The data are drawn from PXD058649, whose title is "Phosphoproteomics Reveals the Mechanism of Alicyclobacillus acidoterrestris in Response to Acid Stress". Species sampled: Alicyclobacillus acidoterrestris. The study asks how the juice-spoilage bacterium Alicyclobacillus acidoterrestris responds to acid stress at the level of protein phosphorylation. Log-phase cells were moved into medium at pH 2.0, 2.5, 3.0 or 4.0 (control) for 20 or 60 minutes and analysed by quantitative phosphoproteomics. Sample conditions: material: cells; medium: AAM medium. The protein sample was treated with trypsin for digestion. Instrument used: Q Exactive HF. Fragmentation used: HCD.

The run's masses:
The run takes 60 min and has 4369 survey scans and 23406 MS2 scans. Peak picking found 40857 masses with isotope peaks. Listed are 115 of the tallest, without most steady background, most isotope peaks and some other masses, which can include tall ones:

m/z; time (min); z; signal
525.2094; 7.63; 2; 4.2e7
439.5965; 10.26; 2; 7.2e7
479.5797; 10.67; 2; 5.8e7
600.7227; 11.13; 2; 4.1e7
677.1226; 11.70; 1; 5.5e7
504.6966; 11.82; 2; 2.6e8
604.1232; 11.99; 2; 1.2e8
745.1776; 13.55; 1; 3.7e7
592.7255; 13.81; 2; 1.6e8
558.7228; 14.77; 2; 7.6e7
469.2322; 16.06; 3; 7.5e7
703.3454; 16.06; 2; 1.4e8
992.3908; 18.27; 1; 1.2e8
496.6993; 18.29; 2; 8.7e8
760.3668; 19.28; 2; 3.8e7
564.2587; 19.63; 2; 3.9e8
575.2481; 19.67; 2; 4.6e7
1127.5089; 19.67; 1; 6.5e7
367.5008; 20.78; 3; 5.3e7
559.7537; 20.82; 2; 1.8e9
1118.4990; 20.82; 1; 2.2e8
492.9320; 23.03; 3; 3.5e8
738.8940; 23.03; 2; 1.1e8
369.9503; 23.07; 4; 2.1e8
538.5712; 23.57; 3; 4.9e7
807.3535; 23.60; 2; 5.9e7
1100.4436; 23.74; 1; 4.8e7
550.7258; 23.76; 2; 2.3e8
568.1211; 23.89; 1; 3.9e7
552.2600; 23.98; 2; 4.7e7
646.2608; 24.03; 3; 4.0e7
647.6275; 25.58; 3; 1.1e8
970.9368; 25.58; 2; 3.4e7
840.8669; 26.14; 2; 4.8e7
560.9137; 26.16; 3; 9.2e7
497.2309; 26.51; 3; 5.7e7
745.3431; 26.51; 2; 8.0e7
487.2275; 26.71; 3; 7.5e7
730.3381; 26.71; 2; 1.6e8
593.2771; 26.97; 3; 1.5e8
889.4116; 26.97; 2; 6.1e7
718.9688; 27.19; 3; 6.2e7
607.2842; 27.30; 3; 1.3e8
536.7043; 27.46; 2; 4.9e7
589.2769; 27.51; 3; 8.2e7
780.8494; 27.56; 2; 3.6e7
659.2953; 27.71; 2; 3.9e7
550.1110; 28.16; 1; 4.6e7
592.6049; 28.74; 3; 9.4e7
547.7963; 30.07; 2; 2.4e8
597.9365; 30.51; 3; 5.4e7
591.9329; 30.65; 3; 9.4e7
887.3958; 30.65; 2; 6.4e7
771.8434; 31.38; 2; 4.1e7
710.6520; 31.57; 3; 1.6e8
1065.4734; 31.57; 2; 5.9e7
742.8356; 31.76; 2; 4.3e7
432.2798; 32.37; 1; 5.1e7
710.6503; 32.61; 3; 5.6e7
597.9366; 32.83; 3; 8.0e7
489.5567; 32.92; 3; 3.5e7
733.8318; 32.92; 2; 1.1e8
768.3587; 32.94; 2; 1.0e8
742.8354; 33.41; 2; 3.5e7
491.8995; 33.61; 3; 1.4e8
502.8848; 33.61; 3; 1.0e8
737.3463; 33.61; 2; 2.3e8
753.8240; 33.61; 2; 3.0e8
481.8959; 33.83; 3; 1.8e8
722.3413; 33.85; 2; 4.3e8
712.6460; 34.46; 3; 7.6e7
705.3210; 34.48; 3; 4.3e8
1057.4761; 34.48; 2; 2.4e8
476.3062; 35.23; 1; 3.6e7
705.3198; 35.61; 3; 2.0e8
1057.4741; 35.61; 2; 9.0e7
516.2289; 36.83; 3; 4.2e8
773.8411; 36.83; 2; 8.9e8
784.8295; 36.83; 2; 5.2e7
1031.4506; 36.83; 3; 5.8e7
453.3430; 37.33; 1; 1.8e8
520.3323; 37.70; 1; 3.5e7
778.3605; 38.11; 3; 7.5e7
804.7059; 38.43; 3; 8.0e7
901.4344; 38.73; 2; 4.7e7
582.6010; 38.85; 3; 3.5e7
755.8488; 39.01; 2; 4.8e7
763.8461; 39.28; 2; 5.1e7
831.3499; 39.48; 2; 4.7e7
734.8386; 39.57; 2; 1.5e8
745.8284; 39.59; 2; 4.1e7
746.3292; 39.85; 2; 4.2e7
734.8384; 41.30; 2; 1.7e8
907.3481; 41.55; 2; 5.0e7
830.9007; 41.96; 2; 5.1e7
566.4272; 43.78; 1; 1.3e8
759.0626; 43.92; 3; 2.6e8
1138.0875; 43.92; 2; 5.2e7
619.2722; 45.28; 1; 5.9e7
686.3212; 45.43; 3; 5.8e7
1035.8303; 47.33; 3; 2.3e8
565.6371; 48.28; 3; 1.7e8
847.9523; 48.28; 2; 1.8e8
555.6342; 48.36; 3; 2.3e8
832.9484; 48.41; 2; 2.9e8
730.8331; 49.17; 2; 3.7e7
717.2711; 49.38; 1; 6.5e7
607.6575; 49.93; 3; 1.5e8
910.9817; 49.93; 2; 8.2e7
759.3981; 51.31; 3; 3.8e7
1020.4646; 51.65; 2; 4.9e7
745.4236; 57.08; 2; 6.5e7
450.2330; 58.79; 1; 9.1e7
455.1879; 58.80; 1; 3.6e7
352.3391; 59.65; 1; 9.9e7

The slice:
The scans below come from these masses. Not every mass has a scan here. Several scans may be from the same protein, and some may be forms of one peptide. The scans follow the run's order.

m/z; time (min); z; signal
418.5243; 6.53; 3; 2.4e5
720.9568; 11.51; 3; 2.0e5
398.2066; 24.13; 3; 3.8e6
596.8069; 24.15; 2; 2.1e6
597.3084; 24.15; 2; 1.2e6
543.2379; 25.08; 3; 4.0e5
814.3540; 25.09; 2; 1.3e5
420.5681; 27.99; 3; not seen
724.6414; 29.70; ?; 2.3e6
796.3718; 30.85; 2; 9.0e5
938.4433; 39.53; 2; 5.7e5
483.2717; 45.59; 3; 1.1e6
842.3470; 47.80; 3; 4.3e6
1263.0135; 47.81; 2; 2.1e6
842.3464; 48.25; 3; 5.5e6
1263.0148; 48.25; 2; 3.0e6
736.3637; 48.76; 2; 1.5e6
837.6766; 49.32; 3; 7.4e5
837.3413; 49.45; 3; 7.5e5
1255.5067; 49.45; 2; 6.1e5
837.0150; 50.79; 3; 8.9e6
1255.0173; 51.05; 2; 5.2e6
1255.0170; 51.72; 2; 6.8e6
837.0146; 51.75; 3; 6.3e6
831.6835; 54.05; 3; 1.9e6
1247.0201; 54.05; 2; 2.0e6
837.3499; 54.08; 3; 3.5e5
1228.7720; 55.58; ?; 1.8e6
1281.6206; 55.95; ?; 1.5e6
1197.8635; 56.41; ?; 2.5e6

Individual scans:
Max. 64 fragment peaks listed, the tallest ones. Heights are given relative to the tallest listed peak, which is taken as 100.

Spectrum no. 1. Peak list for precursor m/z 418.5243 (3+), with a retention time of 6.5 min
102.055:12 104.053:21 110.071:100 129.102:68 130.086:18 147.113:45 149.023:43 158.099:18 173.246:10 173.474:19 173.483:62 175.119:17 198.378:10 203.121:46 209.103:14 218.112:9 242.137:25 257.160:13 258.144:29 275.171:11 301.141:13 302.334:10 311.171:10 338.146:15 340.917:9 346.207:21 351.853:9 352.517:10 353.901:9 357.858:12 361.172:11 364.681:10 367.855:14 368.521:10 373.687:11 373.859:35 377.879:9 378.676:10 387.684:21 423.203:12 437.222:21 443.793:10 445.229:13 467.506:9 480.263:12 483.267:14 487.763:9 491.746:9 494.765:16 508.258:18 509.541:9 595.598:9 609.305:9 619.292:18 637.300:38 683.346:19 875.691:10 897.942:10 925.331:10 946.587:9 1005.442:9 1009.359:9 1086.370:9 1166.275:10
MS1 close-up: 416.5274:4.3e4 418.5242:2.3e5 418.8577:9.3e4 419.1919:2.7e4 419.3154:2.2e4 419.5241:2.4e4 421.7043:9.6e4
Interpretation: unidentified

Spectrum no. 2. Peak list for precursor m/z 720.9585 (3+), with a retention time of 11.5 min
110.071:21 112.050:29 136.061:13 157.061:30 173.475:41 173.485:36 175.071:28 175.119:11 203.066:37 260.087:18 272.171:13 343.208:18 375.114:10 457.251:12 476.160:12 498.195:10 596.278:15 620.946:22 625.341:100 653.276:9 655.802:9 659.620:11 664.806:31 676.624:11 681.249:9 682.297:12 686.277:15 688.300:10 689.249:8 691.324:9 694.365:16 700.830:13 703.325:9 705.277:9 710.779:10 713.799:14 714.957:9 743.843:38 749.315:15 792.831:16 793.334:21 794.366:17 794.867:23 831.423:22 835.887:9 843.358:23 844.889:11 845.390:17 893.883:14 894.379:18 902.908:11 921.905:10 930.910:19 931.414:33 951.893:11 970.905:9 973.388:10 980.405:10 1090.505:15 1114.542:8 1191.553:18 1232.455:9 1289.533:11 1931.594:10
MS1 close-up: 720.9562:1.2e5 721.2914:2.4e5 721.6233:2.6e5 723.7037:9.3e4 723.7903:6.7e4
Interpretation: SDGDTTSAHTSGDHS[Phospho]PANAPR (confident)
Fragment annotation: y6 625.341, y15-98(2+) 743.843, b2 203.066, y19-98(2+) 13C 931.414, y13-98(2+) 664.806, a2 175.071, y16-98(2+) 13C 794.867, y16(2+) 843.358, y8-98 831.423, y15(2+) 13C 793.334, imm(H) 110.071, y19-98(2+) 930.910, y17(2+) 13C 894.379, y3 343.208, b3 260.087, y12-98 1191.553, y16-98(2+) 794.366, y17-98(2+) 13C 845.390, y7-98 694.365, y15(2+) 792.831, y14(2+) 749.315, y11-98 1090.505, y12-98(2+) 596.278, y13(2+) 713.799, y17(2+) 893.883, y2 272.171, y4 457.251, b5 476.160, y17-98(2+) 844.889, y1 175.119, y12 1289.533, precursor-98(3+) 688.300, b10 973.388, b4 375.114, y19-18(2+) 970.905, precursor-18(3+) 714.957, b13 1232.455, y13-17(2+) 705.277

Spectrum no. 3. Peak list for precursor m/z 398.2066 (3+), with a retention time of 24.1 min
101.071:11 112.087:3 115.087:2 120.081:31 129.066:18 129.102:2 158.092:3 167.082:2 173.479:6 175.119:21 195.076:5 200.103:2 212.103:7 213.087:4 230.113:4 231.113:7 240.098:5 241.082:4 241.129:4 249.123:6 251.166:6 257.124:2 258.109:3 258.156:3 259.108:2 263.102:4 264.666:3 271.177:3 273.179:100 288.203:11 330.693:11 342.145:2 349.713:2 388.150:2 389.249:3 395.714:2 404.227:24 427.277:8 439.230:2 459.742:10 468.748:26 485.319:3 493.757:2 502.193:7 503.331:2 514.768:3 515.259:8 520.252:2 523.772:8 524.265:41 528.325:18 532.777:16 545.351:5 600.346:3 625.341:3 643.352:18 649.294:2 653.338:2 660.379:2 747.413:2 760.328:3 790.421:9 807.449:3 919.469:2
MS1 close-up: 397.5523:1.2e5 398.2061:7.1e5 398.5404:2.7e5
Interpretation: GAQEFDTRIR (confident)
Fragment annotation: y4(2+) 273.179, y8-17(2+) 524.265, imm(F) 120.081, y7(2+) 468.748, y6(2+) 404.227, y1 175.119, y5-17 643.352, b2 129.066, y4-17 528.325, y8(2+) 532.777, y2 288.203, a2 101.071, y5(2+) 330.693, y7-18(2+) 459.742, y6-17 790.421, y8-18(2+) 523.772, y3-17 427.277, b3-17 240.098, y4 545.351, int. FD 263.102, int. QE-28 230.113, int. QE 258.109, y1-17 158.092, y4-17(2+) 264.666, y2-17 271.177, int. TR 258.156, y6 807.449, imm(R-17) 112.087, y7-17 919.469, y5 660.379, int. AQ 200.103, b3 257.124, y6-17(2+) 395.714, int. FDTR 520.252

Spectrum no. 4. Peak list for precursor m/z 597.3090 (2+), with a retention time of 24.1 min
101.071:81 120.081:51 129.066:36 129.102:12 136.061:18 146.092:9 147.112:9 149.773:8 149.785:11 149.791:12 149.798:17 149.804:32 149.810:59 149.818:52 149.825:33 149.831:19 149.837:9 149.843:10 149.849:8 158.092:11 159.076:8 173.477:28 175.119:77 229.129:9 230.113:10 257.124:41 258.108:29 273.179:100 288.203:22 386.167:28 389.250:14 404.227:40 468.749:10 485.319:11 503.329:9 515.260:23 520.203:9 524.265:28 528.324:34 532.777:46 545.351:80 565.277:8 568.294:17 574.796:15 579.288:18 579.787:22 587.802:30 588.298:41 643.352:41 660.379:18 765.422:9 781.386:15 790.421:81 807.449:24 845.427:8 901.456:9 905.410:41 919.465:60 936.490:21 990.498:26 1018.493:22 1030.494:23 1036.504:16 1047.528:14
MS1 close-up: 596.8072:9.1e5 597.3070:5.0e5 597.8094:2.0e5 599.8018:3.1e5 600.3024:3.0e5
Interpretation: GAQEFDTRIR via the M+1 peak (confident)
Fragment annotation: y6-17 790.421, a2 101.071, y4 545.351, y1 175.119, y7-17 919.465, imm(F) 120.081, y8(2+) 532.777, precursor-17(2+) 588.298, b8 905.410, y5-17 643.352, b3 257.124, y6(2+) 404.227, b2 129.066, y4-17 528.324, precursor-18(2+) 587.802, int. QE 258.108, b4 386.167, y8-17(2+) 524.265, a9 990.498, y6 807.449, y2 288.203, b9 1018.493, y7 936.490, y5 660.379, y9(2+) 568.294, y8-17 1047.528, y1-17 158.092, int. QE-28 230.113, y7(2+) 468.749, int. QEFD 520.203, a3 229.129

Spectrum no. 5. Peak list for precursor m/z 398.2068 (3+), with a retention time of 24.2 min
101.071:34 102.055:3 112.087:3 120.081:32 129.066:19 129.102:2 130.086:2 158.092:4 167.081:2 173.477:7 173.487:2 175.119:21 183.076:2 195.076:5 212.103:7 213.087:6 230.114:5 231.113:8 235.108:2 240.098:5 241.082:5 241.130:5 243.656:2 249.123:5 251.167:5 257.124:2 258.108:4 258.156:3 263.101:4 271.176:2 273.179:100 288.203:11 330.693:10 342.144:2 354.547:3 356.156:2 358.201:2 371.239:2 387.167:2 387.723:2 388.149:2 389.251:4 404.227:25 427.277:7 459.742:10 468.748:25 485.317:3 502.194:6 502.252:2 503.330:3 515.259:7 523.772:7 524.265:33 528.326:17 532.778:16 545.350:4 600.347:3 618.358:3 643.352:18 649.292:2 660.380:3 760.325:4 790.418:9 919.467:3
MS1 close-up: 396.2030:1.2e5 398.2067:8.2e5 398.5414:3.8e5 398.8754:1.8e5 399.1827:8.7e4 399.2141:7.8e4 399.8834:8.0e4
Same precursor as scan 3 and at about the same time. Recurring here: scan 3's y2, y4, y4(2+), y5, y5(2+), y6(2+), y7(2+) and y8(2+).
Interpretation: GAQEFDTRIR (confident)
Fragment annotation: y4(2+) 273.179, a2 101.071, y8-17(2+) 524.265, imm(F) 120.081, y6(2+) 404.227, y7(2+) 468.748, y1 175.119, b2 129.066, y5-17 643.352, y4-17 528.326, y8(2+) 532.778, y2 288.203, y7-18(2+) 459.742, y5(2+) 330.693, y6-17 790.418, y3-17 427.277, y8-18(2+) 523.772, b3-17 240.098, int. QE-28 230.114, y4 545.350, int. FD 263.101, int. QE 258.108, y1-17 158.092, y7-17 919.467, int. TR 258.156, y5 660.380, imm(R-17) 112.087, imm(E) 102.055, y2-17 271.176, int. TRI 371.239, int. FD-28 235.108, b3 257.124

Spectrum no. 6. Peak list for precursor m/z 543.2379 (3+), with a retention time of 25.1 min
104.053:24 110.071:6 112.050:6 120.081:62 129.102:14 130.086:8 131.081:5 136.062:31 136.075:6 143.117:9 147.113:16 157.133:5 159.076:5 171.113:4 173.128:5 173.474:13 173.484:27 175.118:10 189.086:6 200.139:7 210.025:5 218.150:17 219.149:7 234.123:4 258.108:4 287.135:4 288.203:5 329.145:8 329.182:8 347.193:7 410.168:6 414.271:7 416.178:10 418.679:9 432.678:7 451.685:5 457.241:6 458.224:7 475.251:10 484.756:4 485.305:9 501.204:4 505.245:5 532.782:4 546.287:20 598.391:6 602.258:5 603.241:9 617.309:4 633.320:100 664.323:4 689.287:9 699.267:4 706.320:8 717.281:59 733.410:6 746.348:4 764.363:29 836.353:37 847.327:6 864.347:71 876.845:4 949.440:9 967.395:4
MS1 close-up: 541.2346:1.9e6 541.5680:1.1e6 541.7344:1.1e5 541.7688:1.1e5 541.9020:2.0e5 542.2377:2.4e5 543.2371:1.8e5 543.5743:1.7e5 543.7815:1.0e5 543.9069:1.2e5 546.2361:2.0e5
Interpretation: DTDRDNFMSAQEAK (confident)
Fragment annotation: y6 633.320, b7 864.347, imm(F) 120.081, b6 717.281, a7 836.353, y7 764.363, imm(M) 104.053, y5 546.287, y2 218.150, y1 147.113, y1-18 129.102, int. SAQE 416.178, y4 475.251, a6 689.287, b5 603.241, y3-18 329.182, int. AQE 329.145, y1-17 130.086, y12(2+) 706.320, y3 347.193, b7(2+) 432.678, y4-17 458.224, y2-18 200.139, y4-18 457.241, a2 189.086, b7-17 847.327, int. SA 159.076, int. SA-28 131.081, int. SAQ 287.135, int. QE 258.108, y7-18 746.348, int. DRDN 501.204, b6-18 699.267

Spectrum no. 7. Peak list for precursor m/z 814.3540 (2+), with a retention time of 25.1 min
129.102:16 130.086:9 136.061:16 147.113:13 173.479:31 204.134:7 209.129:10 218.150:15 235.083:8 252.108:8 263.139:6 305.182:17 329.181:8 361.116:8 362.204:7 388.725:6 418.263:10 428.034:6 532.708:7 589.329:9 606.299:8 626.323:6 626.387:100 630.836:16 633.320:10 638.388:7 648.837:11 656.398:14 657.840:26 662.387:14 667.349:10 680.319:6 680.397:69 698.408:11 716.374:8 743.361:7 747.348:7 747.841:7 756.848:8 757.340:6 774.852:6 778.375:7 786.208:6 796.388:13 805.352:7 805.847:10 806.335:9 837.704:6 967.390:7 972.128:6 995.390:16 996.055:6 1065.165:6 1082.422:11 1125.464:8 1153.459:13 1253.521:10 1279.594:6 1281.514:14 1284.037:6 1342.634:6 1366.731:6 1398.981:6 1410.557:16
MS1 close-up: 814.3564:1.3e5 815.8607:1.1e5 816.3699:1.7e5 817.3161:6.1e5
The same neutral mass as scan 6, in a different charge state and at about the same time. Recurring here: scan 6's y1, y2 and y6.
Interpretation: DTDRDNFMSAQEAK (confident)
Fragment annotation: y1-18 129.102, b8 995.390, b12 1410.557, y2 218.150, b11 1281.514, b10 1153.459, y1 147.113, b9 1082.422, a11 1253.521, precursor-17(2+) 805.847, y6 633.320, y1-17 130.086, y13(2+) 756.848, y3-18 329.181, a10 1125.464, b9-18(2+) 532.708, precursor-18(2+) 805.352, a8 967.390, y13-18(2+) 747.841

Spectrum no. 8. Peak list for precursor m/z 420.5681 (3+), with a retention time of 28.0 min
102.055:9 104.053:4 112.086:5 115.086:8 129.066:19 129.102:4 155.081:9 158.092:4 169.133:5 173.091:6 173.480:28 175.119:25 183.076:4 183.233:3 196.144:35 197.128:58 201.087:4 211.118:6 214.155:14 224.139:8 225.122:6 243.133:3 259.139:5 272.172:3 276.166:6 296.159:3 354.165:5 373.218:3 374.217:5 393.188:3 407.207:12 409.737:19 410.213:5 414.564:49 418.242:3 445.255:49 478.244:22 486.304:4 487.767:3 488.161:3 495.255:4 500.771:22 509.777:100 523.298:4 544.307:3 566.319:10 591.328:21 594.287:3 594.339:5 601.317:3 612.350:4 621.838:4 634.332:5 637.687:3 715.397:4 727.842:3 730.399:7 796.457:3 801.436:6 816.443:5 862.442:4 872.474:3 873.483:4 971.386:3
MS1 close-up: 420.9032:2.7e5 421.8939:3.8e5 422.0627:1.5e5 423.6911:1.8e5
Interpretation: QIEAARIAMTR (confident)
Fragment annotation: y9(2+) 509.777, precursor-18(3+) 414.564, y8(2+) 445.255, y1 175.119, y9-18(2+) 500.771, y4 478.244, y5 591.328, y7(2+) 409.737, a2 214.155, y3 407.207, y10(2+) 566.319, imm(E) 102.055, b2-18 224.139, y6-17 730.399, int. EA-28 173.091, y7-17 801.436, y2 276.166, b2-17 225.122, y2-17 259.139, b3-17 354.165, y6(2+) 374.217, imm(R-17) 112.086, y1-17 158.092, int. EA 201.087, int. EA-18 183.076, b5-18 495.255, imm(M) 104.053, b8-18(2+) 418.242, y8-17 872.474, int. IE 243.133

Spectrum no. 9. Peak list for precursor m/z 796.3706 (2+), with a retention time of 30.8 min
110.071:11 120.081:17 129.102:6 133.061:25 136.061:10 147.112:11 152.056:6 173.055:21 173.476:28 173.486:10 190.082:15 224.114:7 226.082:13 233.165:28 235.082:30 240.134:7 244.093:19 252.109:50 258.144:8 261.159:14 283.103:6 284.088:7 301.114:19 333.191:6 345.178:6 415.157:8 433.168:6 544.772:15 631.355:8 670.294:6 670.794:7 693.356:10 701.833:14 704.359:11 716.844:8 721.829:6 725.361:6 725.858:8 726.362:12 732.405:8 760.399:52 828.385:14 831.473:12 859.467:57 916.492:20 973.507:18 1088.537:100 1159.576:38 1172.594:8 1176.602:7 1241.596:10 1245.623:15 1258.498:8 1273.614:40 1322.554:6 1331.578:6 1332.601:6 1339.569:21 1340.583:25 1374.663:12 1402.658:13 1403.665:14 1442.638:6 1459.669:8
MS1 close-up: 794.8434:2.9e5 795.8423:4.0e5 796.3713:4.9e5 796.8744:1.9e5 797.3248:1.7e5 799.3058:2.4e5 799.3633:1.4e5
Interpretation: FIVRDEVGGDANEGN (confident)
Fragment annotation: b10 1088.537, b7 859.467, b6 760.399, b12 1273.614, b11 1159.576, a2 233.165, y1 133.061, y2-17 173.055, b8 916.492, y3-18 301.114, int. NE 244.093, b9 973.507, imm(F) 120.081, y2 190.082, b10(2+) 544.772, a12 1245.623, b13 13C 1403.665, b2 261.159, b13(2+) 701.833, b13 1402.658, int. NE-18 226.082, a7 831.473, a13 1374.663, a6 732.405, y4-18 415.157, b14 1459.669, b5 631.355, b14-17(2+) 721.829, y13 1331.578, y4 433.168

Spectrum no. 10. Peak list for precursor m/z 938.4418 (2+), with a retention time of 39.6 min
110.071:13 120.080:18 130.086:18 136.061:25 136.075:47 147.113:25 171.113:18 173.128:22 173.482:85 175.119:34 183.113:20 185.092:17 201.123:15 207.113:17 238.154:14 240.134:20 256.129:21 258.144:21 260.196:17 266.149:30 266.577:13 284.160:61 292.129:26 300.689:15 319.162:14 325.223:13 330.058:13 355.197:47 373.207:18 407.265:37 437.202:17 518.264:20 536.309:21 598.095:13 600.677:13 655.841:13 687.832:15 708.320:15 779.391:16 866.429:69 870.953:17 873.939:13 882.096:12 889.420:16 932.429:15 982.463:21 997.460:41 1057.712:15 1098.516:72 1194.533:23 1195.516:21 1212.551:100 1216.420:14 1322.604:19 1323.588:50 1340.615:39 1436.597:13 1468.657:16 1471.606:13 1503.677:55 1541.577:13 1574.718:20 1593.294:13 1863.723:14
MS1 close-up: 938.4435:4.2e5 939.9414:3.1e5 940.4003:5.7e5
Interpretation: VTTAYQNTMSNEEFLK (confident)
Fragment annotation: y10 1212.551, y9 1098.516, y7 866.429, b3-18 284.160, y12 1503.677, y11-17 1323.588, imm(Y) 136.075, b4-18 355.197, y8 997.460, y11 1340.615, y3 407.265, int. YQ 292.129, y1 147.113, a2 173.128, y4 536.309, y10-17 1195.516, b5-18 518.264, y13 1574.718, b2-18 183.113, y11-18 1322.604, y1-17 130.086, imm(F) 120.080, b4 373.207, y2 260.196, int. TTAY 437.202, y6 779.391, b2 201.123

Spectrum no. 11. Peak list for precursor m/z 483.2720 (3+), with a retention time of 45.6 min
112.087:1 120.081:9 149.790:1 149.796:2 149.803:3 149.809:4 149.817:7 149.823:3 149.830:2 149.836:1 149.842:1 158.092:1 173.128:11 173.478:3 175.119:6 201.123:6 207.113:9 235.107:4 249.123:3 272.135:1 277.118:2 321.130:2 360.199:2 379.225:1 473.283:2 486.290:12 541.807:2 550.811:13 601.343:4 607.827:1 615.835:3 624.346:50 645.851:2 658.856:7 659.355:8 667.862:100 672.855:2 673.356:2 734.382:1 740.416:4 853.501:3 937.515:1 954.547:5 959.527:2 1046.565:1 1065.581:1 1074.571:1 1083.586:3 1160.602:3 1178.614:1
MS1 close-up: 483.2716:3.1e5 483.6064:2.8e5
Interpretation: ISFETLRQLANR (confident)
Fragment annotation: y11(2+) 667.862, y10(2+) 624.346, y9(2+) 550.811, y8(2+) 486.290, a2 173.128, int. SF-28 207.113, imm(F) 120.081, y11-17(2+) 659.355, y11-18(2+) 658.856, b2 201.123, y1 175.119, y8-17 954.547, y6-17 740.416, y5 601.343, int. SF 235.107, y10-17(2+) 615.835, y7-17 853.501, y9-17 1083.586, int. FE-28 249.123, y4 473.283, y9-18(2+) 541.807, b6-18 673.356, y3 360.199, int. FE 277.118, y2-17 272.135, y6(2+) 379.225, imm(R-17) 112.087, y1-17 158.092

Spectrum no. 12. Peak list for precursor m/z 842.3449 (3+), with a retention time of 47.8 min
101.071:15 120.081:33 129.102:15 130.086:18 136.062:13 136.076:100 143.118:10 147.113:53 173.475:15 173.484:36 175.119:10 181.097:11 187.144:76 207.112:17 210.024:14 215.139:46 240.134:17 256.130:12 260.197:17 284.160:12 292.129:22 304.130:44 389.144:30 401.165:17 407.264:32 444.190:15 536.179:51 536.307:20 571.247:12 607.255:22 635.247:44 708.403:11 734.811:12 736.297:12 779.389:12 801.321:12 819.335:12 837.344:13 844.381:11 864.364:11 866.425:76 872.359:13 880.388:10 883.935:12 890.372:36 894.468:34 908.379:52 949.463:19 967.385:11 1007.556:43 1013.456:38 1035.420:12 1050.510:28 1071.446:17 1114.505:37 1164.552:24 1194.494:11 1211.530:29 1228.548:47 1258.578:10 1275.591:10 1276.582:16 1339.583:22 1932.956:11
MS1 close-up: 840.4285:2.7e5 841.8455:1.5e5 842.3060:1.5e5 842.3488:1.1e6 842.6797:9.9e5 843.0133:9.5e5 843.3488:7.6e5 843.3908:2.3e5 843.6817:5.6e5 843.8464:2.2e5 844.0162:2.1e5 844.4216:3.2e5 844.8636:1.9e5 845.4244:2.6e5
Compared with scan 10, the neutral mass is about 649.14 Da heavier. Shared peaks include that scan's y1, y2, y3, y4, y6 and y7.
Interpretation: DS[Phospho]FGM[Oxidation]VTTAYQNTM[Oxidation]SNEEFLK (probable)
Fragment annotation: imm(Y) 136.076, y7 866.425, y1 147.113, b9-98 908.379, b5-98 536.179, y10 1228.548, b6-98 635.247, int. GM[Oxidation]V 304.130, y8 1013.456, y9 1114.505, imm(F) 120.081, y3 407.264, b4-98 389.144, y10-17 1211.530, y9-64 1050.510, y10-64 1164.552, y11-17 1339.583, int. YQ 292.129, y4 536.307, y8-64 949.463, y1-17 130.086, b10-98 1071.446, y2 260.197, imm(Q) 101.071, y1-18 129.102, b8-98 837.344, y6 779.389, b7-98 736.297

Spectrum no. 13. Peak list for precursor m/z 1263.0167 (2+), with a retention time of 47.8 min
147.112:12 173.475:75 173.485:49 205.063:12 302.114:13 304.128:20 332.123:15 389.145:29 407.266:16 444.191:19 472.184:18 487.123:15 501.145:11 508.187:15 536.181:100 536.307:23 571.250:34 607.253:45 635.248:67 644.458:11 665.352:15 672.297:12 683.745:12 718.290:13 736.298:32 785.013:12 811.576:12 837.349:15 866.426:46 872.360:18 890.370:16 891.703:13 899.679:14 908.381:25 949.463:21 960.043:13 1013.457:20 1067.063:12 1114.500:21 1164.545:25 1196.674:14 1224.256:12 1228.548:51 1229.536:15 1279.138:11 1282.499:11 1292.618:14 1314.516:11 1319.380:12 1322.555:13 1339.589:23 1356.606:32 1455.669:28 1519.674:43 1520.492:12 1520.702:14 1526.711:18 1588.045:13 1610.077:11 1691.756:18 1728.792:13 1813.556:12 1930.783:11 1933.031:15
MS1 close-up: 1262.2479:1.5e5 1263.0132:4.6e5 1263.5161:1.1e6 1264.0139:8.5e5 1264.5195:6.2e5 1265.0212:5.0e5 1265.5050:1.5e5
The same neutral mass as scan 12, at another charge and at about the same time. Recurring here: that scan's y1, y3, y4, y7, y8, y9 and y10.
Interpretation: DS[Phospho]FGM[Oxidation]VTTAYQNTM[Oxidation]SNEEFLK (confident)
Fragment annotation: b5-98 536.181, b6-98 635.248, y10 1228.548, y7 866.426, y12 1519.674, y11 1356.606, b7-98 736.298, b4-98 389.145, y12-64 1455.669, y10-64 1164.545, b9-98 908.381, y4 536.307, y11-17 1339.589, y9 1114.500, y8-64 949.463, y8 1013.457, y13-64 1526.711, y14 1691.756, y3 407.266, y5 665.352, b8-98 837.349, b3-98 332.123, b4 487.123, y11-64 1292.618, y1 147.112, int. GM[Oxidation] 205.063

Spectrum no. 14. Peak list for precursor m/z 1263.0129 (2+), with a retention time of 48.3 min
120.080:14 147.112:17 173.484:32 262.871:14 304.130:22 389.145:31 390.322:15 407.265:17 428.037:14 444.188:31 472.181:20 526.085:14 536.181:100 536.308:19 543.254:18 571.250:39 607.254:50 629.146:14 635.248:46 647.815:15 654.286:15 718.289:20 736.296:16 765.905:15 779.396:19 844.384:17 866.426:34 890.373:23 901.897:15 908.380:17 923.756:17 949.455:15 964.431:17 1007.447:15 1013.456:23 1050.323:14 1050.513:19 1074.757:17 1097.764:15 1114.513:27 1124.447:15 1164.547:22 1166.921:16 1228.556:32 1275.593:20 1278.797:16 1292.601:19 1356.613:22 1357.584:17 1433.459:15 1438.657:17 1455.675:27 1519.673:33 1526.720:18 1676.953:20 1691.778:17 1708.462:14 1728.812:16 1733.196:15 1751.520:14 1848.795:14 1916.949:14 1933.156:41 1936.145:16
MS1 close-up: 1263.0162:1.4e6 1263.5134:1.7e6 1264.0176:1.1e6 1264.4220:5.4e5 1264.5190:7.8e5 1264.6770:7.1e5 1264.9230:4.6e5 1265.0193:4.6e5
The same neutral mass as scan 12, in a different charge state. Shared peaks include that scan's y1, y3, y4, y6, y7, y8, y9 and y10.
Interpretation: DS[Phospho]FGM[Oxidation]VTTAYQNTM[Oxidation]SNEEFLK (probable)
Fragment annotation: b5-98 536.181, b6-98 635.248, y7 866.426, y12 1519.673, y10 1228.556, b4-98 389.145, y12-64 1455.675, y9 1114.513, y8 1013.456, y10-64 1164.547, y11 1356.613, y4 536.308, y9-64 1050.513, y6 779.396, y13-64 1526.720, y3 407.265, b9-98 908.380, y1 147.112, y14 1691.778, y15-64 1728.812, b7-98 736.296, imm(F) 120.080

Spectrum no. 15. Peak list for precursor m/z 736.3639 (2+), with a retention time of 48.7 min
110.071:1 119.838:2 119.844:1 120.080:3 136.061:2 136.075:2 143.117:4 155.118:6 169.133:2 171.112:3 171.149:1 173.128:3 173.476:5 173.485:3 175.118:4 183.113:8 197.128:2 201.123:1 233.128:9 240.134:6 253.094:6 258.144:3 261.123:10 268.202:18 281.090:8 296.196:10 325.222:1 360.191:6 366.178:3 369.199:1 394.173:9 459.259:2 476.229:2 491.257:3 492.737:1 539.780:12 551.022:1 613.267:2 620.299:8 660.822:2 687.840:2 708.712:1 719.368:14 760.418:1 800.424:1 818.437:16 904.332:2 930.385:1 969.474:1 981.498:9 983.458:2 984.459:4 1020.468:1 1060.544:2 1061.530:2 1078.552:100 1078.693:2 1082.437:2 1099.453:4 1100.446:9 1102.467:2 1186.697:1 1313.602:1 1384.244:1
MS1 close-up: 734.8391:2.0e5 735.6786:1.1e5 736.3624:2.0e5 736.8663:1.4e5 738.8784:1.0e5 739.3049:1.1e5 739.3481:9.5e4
Interpretation: S[Phospho]LIPYVVEQTSR (confident)
Fragment annotation: y9 1078.552, y7 818.437, y6 719.368, y9(2+) 539.780, int. PY 261.123, b3-98 296.196, b3 394.173, y8 981.498, int. PY-28 233.128, y5 620.299, b2-98 183.113, b2 281.090, a2 253.094, y6(2+) 360.191, y1 175.118, a3 366.178, y4 491.257, y9-17 1061.530, imm(Y) 136.075, y9-18 1060.544, int. PYVV 459.259, y7-18 800.424

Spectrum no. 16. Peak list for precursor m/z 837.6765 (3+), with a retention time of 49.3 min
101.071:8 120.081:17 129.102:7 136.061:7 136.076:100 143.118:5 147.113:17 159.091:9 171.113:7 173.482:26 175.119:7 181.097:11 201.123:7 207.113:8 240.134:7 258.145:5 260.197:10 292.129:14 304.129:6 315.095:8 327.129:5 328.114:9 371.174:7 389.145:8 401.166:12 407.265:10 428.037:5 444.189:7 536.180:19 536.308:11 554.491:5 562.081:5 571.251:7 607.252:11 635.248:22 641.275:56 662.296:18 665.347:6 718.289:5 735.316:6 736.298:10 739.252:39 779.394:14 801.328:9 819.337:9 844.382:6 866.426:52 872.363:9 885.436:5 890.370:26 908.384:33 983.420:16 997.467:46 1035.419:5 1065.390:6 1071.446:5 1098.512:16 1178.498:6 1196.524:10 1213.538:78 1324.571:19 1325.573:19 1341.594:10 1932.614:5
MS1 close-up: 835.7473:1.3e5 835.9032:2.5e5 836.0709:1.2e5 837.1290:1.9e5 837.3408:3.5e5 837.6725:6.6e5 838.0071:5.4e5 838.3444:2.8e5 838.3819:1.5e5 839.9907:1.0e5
Interpretation: DSFGM[Oxidation]VT[Phospho]TAYQN[Deamidated]TMSNEEFLK via the M+1 peak (probable)
Fragment annotation: imm(Y) 136.076, y10 1213.538, y7 866.426, y8 997.467, b9-98 908.384, b6-18 635.248, y11-17 13C 1325.573, b5-18 536.180, y11-17 1324.571, y11-18(2+) 662.296, imm(F) 120.081, y1 147.113, y9 1098.512, int. YQ 292.129, y6 779.394, y4 536.308, y3 407.265, y2 260.197, y10-17 1196.524, b7-98 736.298, y11 1341.594, b4-18 389.145, imm(Q) 101.071, y1-18 129.102, y5 665.347, b10-98 1071.446

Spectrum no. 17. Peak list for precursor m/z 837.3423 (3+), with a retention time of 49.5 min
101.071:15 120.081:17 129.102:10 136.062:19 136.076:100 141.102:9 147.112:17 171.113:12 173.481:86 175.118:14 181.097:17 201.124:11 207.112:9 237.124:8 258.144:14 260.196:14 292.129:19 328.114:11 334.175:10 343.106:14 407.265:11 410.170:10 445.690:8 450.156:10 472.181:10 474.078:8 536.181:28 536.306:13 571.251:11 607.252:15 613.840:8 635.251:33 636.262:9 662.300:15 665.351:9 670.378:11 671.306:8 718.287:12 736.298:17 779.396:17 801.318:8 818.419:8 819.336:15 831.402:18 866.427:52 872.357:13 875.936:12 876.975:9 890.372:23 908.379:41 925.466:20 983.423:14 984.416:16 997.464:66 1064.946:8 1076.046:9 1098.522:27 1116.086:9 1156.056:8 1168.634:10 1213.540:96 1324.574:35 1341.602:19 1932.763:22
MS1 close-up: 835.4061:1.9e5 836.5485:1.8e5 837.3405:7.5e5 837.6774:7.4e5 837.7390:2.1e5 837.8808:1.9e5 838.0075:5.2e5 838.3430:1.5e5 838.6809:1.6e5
Relative to scan 14, this peptide measures about 15.01 Da lighter. Shared peaks include scan 14's y1, y3, y4, y6 and y7. Shifted by that mass: scan 14's y10 to 1213.540, y11 to 1341.602.
Interpretation: DSFGM[Oxidation]VT[Phospho]TAYQN[Deamidated]TMSNEEFLK (probable)
Fragment annotation: imm(Y) 136.076, y10 1213.540, y8 997.464, y7 866.427, b9-98 908.379, y11-17 1324.574, b6-18 635.251, b5-18 536.181, y9 1098.522, int. YQ 292.129, y11 1341.602, imm(F) 120.081, y1 147.112, y6 779.396, b7-98 736.298, y11-18(2+) 662.300, imm(Q) 101.071, y2 260.196, y4 536.306, y3 407.265, y1-18 129.102, y5 665.351, y11(2+) 671.306

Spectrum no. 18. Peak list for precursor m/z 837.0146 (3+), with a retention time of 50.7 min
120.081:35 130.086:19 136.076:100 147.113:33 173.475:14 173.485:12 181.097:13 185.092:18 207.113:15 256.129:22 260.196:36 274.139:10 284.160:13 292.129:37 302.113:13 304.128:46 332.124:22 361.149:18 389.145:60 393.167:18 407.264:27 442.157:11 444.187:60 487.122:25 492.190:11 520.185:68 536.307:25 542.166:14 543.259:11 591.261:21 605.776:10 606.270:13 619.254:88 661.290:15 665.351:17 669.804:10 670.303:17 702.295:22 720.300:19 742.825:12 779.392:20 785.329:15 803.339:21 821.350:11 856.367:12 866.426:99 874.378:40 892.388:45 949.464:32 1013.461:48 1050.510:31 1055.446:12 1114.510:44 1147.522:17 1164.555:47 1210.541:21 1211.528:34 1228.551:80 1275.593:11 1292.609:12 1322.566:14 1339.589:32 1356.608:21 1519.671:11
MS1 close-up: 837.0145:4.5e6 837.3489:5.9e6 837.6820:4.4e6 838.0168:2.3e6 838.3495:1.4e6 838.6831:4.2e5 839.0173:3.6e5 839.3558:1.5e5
Relative to scan 14, this peptide measures about 15.99 Da lighter. Shared peaks include scan 14's y4, y6, y7, y8, y9, y10, y11 and y12.
Interpretation: DS[Phospho]FGMVTTAYQNTM[Oxidation]SNEEFLK (confident)
Fragment annotation: imm(Y) 136.076, y7 866.426, b6-98 619.254, y10 1228.551, b5-98 520.185, b4-98 389.145, y8 1013.461, y10-64 1164.555, b9-98 892.388, y9 1114.510, int. YQ 292.129, y2 260.196, imm(F) 120.081, y10-17 1211.528, y1 147.113, y8-64 949.464, y11-17 1339.589, y9-64 1050.510, y3 407.264, b4 487.122, y4 536.307, b3-98 332.124, int. TTA-18 256.129, y10-18 1210.541, y11 1356.608, y6 779.392, y1-17 130.086, b7-98 720.300, y5 665.351, y10-17(2+) 606.270, y11-64 1292.609, b10-98 1055.446, b8-98 821.350, y12 1519.671, y10-18(2+) 605.776, int. TTA 274.139, y11-18(2+) 669.804

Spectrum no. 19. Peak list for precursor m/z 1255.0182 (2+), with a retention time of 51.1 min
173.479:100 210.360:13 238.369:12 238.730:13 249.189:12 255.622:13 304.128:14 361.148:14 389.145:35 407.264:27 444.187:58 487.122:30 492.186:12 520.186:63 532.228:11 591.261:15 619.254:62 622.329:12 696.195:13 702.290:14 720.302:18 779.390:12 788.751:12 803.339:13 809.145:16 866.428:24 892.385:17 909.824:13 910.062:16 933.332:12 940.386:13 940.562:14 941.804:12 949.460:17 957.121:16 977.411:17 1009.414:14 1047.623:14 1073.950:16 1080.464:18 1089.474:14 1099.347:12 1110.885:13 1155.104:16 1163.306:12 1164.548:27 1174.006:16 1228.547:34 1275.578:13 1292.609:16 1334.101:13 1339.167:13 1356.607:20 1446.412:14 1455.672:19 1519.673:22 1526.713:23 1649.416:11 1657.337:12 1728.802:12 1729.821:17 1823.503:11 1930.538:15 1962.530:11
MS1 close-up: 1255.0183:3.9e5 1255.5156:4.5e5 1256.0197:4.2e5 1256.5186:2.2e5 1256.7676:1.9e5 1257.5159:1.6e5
The same neutral mass as scan 18, in a different charge state and at about the same time. The peaks in common include that scan's b4, y3, y6, y7, y10, y11 and y12.
Interpretation: DS[Phospho]FGMVTTAYQNTM[Oxidation]SNEEFLK (confident)
Fragment annotation: b5-98 520.186, b6-98 619.254, b4-98 389.145, y10 1228.547, b4 487.122, y3 407.264, y10-64 1164.548, y7 866.428, y13-64 1526.713, y12 1519.673, y11 1356.607, y12-64 1455.672, b7-98 720.302, b9-98 892.385, y8-64 949.460, y11-64 1292.609, y15-64 1728.802, y6 779.390

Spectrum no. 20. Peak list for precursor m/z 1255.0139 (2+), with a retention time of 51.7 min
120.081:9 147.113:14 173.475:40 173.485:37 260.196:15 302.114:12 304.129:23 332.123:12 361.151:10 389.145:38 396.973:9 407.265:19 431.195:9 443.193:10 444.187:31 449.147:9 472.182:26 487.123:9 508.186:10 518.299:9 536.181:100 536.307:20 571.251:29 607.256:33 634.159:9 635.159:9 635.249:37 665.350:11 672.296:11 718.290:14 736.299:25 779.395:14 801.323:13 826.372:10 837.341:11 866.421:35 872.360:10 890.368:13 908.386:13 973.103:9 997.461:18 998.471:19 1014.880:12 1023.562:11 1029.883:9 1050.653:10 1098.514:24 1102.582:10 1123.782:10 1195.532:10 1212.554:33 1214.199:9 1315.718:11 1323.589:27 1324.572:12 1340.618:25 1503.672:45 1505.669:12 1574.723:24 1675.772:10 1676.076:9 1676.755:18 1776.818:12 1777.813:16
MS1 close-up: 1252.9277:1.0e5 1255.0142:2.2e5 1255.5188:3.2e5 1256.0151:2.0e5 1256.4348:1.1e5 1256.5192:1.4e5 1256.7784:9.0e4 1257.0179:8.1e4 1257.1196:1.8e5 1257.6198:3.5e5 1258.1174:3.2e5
The same precursor as scan 19. A modification may sit on another residue here, which would move the fragments between the two sites. The peaks in common include that scan's b4, y3, y6 and y7.
Interpretation: DS[Phospho]FGM[Oxidation]VTTAYQNTMSNEEFLK (confident)
Fragment annotation: b5-98 536.181, y12 1503.672, b4-98 389.145, b6-98 635.249, y7 866.421, y10 1212.554, y11-17 1323.589, y11 1340.618, b7-98 736.299, y13 1574.723, y9 1098.514, y4 536.307, y3 407.265, y8 13C 998.471, y8 997.461, y15 13C 1777.813, y2 260.196, y1 147.113, y6 779.395, b9-98 908.386, y15 1776.818, b3-98 332.123, y5 665.350, b8-98 837.341, y14 1675.772, y10-17 1195.532, imm(F) 120.081, y4-18 518.299, b5 634.159, b4 487.123

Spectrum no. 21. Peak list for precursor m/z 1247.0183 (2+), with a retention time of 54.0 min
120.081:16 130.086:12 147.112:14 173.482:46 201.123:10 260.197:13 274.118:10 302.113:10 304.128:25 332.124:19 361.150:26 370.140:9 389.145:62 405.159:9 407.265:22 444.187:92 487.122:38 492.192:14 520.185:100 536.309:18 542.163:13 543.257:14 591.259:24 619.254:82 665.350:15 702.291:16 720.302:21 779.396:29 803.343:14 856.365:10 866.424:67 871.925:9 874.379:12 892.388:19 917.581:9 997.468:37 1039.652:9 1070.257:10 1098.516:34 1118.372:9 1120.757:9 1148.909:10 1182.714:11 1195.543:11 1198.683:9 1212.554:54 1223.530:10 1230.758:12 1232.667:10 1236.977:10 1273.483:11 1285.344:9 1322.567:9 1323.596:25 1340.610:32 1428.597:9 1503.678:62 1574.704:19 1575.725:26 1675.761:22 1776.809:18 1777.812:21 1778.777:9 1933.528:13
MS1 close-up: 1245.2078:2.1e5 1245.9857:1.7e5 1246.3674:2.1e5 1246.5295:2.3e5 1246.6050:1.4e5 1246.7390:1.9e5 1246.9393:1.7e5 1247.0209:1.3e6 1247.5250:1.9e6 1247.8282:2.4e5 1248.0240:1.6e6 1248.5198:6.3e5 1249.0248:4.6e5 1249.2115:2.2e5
Compared with scan 20, this peptide measures about 15.99 Da lighter. The peaks in common include scan 20's y8, y9, y10, y11, y12, y13, y14 and y15.
Interpretation: DS[Phospho]FGMVTTAYQNTMSNEEFLK (confident)
Fragment annotation: b5-98 520.185, b6-98 619.254, y7 866.424, b4-98 389.145, y12 1503.678, y10 1212.554, b4 487.122, y8 997.468, y9 1098.516, y11 1340.610, y6 779.396, y11-17 1323.596, y3 407.265, y14 1675.761, b7-98 720.302, y15 13C 1777.812, b3-98 332.124, y13 1574.704, b9-98 892.388, y4 536.309, y15 1776.809, imm(F) 120.081, y5 665.350, y1 147.112, y2 260.197, y1-17 130.086, int. VT 201.123

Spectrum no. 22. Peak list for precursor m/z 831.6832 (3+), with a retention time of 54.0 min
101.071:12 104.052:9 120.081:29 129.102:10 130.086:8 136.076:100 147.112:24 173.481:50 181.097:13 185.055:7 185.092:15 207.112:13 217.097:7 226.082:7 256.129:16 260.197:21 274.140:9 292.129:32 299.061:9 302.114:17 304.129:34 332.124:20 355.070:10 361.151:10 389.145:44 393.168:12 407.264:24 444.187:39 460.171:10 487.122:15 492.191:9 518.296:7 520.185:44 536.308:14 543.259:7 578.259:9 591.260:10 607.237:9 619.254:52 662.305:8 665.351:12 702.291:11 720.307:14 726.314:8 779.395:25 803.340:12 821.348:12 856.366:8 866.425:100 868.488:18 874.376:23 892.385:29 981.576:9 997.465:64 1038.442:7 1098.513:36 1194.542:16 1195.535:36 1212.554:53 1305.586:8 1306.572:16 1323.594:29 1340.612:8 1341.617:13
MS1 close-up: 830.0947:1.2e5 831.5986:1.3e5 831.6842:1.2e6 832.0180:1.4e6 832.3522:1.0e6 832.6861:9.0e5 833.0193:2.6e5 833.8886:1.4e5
The same neutral mass as scan 21, at another charge and at about the same time. Shared peaks include that scan's y4, y5, y6, y7, y8, y9, y10 and y11.
Interpretation: DS[Phospho]FGMVTTAYQNTMSNEEFLK (confident)
Fragment annotation: imm(Y) 136.076, y7 866.425, y8 997.465, y10 1212.554, b6-98 619.254, b4-98 389.145, b5-98 520.185, y10-17 1195.535, y9 1098.513, int. YQ 292.129, b9-98 892.385, imm(F) 120.081, y11-17 1323.594, y6 779.395, y3 407.264, y1 147.112, y2 260.197, b3-98 332.124, int. TTA-18 256.129, y10-18 1194.542, b4 487.122, b7-98 720.307, y4 536.308, y11 13C 1341.617, y5 665.351, b8-98 821.348, imm(Q) 101.071, int. SNEE 460.171, y1-18 129.102, int. TTA 274.140, imm(M) 104.052, y11 1340.612, y1-17 130.086, y4-18 518.296, b2-98 185.055

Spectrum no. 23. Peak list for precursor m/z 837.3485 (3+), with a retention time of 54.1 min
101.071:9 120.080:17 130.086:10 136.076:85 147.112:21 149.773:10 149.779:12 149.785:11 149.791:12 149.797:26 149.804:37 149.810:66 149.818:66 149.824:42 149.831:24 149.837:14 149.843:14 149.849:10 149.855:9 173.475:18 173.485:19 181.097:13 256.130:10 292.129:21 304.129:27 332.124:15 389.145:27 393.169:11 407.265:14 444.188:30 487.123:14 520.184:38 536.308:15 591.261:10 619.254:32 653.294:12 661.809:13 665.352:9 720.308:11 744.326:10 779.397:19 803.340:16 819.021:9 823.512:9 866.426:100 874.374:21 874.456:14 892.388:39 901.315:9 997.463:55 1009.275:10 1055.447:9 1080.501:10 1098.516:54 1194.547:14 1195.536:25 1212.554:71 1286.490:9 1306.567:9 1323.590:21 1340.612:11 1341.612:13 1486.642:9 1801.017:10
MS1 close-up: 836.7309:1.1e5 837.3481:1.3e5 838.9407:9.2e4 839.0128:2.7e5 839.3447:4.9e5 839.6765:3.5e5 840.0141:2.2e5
Interpretation: DS[Phospho]FGM[Oxidation]VTTAYQNTMSNEEFLK via the M+1 peak (probable); alternatively DSFGM[Oxidation]VT[Phospho]TAYQNTMSNEEFLK via the M+1 peak (unlikely)
Same sequence; the site is what is uncertain.
Fragment annotation under the best match: y7 866.426, imm(Y) 136.076, y10 1212.554, y8 997.463, y9 1098.516, b4-98 389.145, y10-17 1195.536, y1 147.112, int. YQ 292.129, y11-17 1323.590, y6 779.397, imm(F) 120.080, b3-98 332.124, y4 536.308, y10-18 1194.547, y3 407.265, b4 487.123, y11 13C 1341.612, y11-18(2+) 661.809, y11 1340.612, y1-17 130.086, y9-18 1080.501, y12-17 1486.642, y5 665.352, imm(Q) 101.071

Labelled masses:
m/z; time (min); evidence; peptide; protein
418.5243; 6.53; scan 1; no label; -
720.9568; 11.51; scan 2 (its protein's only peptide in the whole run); SDGDTTSAHTSGDHS[Phospho]PANAPR; ABC-F family ATP-binding cassette domain-containing protein (T0BTR3) (rests on one peptide)
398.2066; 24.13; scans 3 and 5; GAQEFDTRIR; amaP
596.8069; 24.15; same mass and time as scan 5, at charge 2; GAQEFDTRIR; amaP
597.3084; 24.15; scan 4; GAQEFDTRIR via the M+1 peak; amaP
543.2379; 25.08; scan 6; DTDRDNFMSAQEAK; clpP
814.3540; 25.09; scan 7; DTDRDNFMSAQEAK; clpP
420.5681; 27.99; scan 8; QIEAARIAMTR; rplP
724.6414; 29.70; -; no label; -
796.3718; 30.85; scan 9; FIVRDEVGGDANEGN; rplP
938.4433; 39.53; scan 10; VTTAYQNTMSNEEFLK; Glutamate dehydrogenase (A0A9E6ZUP3)
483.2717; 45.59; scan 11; ISFETLRQLANR; amaP
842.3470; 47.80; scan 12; DS[Phospho]FGM[Oxidation]VTTAYQNTM[Oxidation]SNEEFLK; Glutamate dehydrogenase (A0A9E6ZUP3)
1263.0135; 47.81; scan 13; DS[Phospho]FGM[Oxidation]VTTAYQNTM[Oxidation]SNEEFLK; Glutamate dehydrogenase (A0A9E6ZUP3)
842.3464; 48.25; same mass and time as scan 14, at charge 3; DS[Phospho]FGM[Oxidation]VTTAYQNTM[Oxidation]SNEEFLK; Glutamate dehydrogenase (A0A9E6ZUP3)
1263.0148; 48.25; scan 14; DS[Phospho]FGM[Oxidation]VTTAYQNTM[Oxidation]SNEEFLK; Glutamate dehydrogenase (A0A9E6ZUP3)
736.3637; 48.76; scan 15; S[Phospho]LIPYVVEQTSR; clpP
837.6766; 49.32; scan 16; DSFGM[Oxidation]VT[Phospho]TAYQN[Deamidated]TMSNEEFLK via the M+1 peak; Glutamate dehydrogenase (A0A9E6ZUP3)
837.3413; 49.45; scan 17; DSFGM[Oxidation]VT[Phospho]TAYQN[Deamidated]TMSNEEFLK; Glutamate dehydrogenase (A0A9E6ZUP3)
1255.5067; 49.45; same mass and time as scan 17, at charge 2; DSFGM[Oxidation]VT[Phospho]TAYQN[Deamidated]TMSNEEFLK; Glutamate dehydrogenase (A0A9E6ZUP3)
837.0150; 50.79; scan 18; DS[Phospho]FGMVTTAYQNTM[Oxidation]SNEEFLK; Glutamate dehydrogenase (A0A9E6ZUP3)
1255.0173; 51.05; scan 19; DS[Phospho]FGMVTTAYQNTM[Oxidation]SNEEFLK; Glutamate dehydrogenase (A0A9E6ZUP3)
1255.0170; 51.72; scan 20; DS[Phospho]FGM[Oxidation]VTTAYQNTMSNEEFLK; Glutamate dehydrogenase (A0A9E6ZUP3)
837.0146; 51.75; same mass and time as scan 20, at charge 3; DS[Phospho]FGM[Oxidation]VTTAYQNTMSNEEFLK; Glutamate dehydrogenase (A0A9E6ZUP3)
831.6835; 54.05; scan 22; DS[Phospho]FGMVTTAYQNTMSNEEFLK; Glutamate dehydrogenase (A0A9E6ZUP3)
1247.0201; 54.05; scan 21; DS[Phospho]FGMVTTAYQNTMSNEEFLK; Glutamate dehydrogenase (A0A9E6ZUP3)
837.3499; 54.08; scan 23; DS[Phospho]FGM[Oxidation]VTTAYQNTMSNEEFLK via the M+1 peak (site uncertain); Glutamate dehydrogenase (A0A9E6ZUP3)
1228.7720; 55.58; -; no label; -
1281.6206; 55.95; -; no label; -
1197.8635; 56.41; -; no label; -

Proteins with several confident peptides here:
- Scans 3, 4, 5 and 11: 2 peptides of Alkaline shock response membrane anchor protein AmaP (amaP, T0DC60). These scans cover residues 87-98 and 105-114 of its 179 residues.
- Scans 6, 7 and 15: 2 peptides of ATP-dependent Clp protease proteolytic subunit (clpP, T0BU74). These scans cover residues 2-13 and 168-181 of its 192 residues.
- Scans 8 and 9: 2 peptides of Large ribosomal subunit protein uL16 (rplP, T0BYL0). These scans cover residues 46-56 and 131-145 of its 145 residues.
- Scans 10, 12, 13, 14, 16, 17, 18, 19, 20, 21, 22 and 23: 2 peptides of Glutamate dehydrogenase (K1I37_09295, A0A9E6ZUP3). These scans cover residues 264-284 of its 415 residues.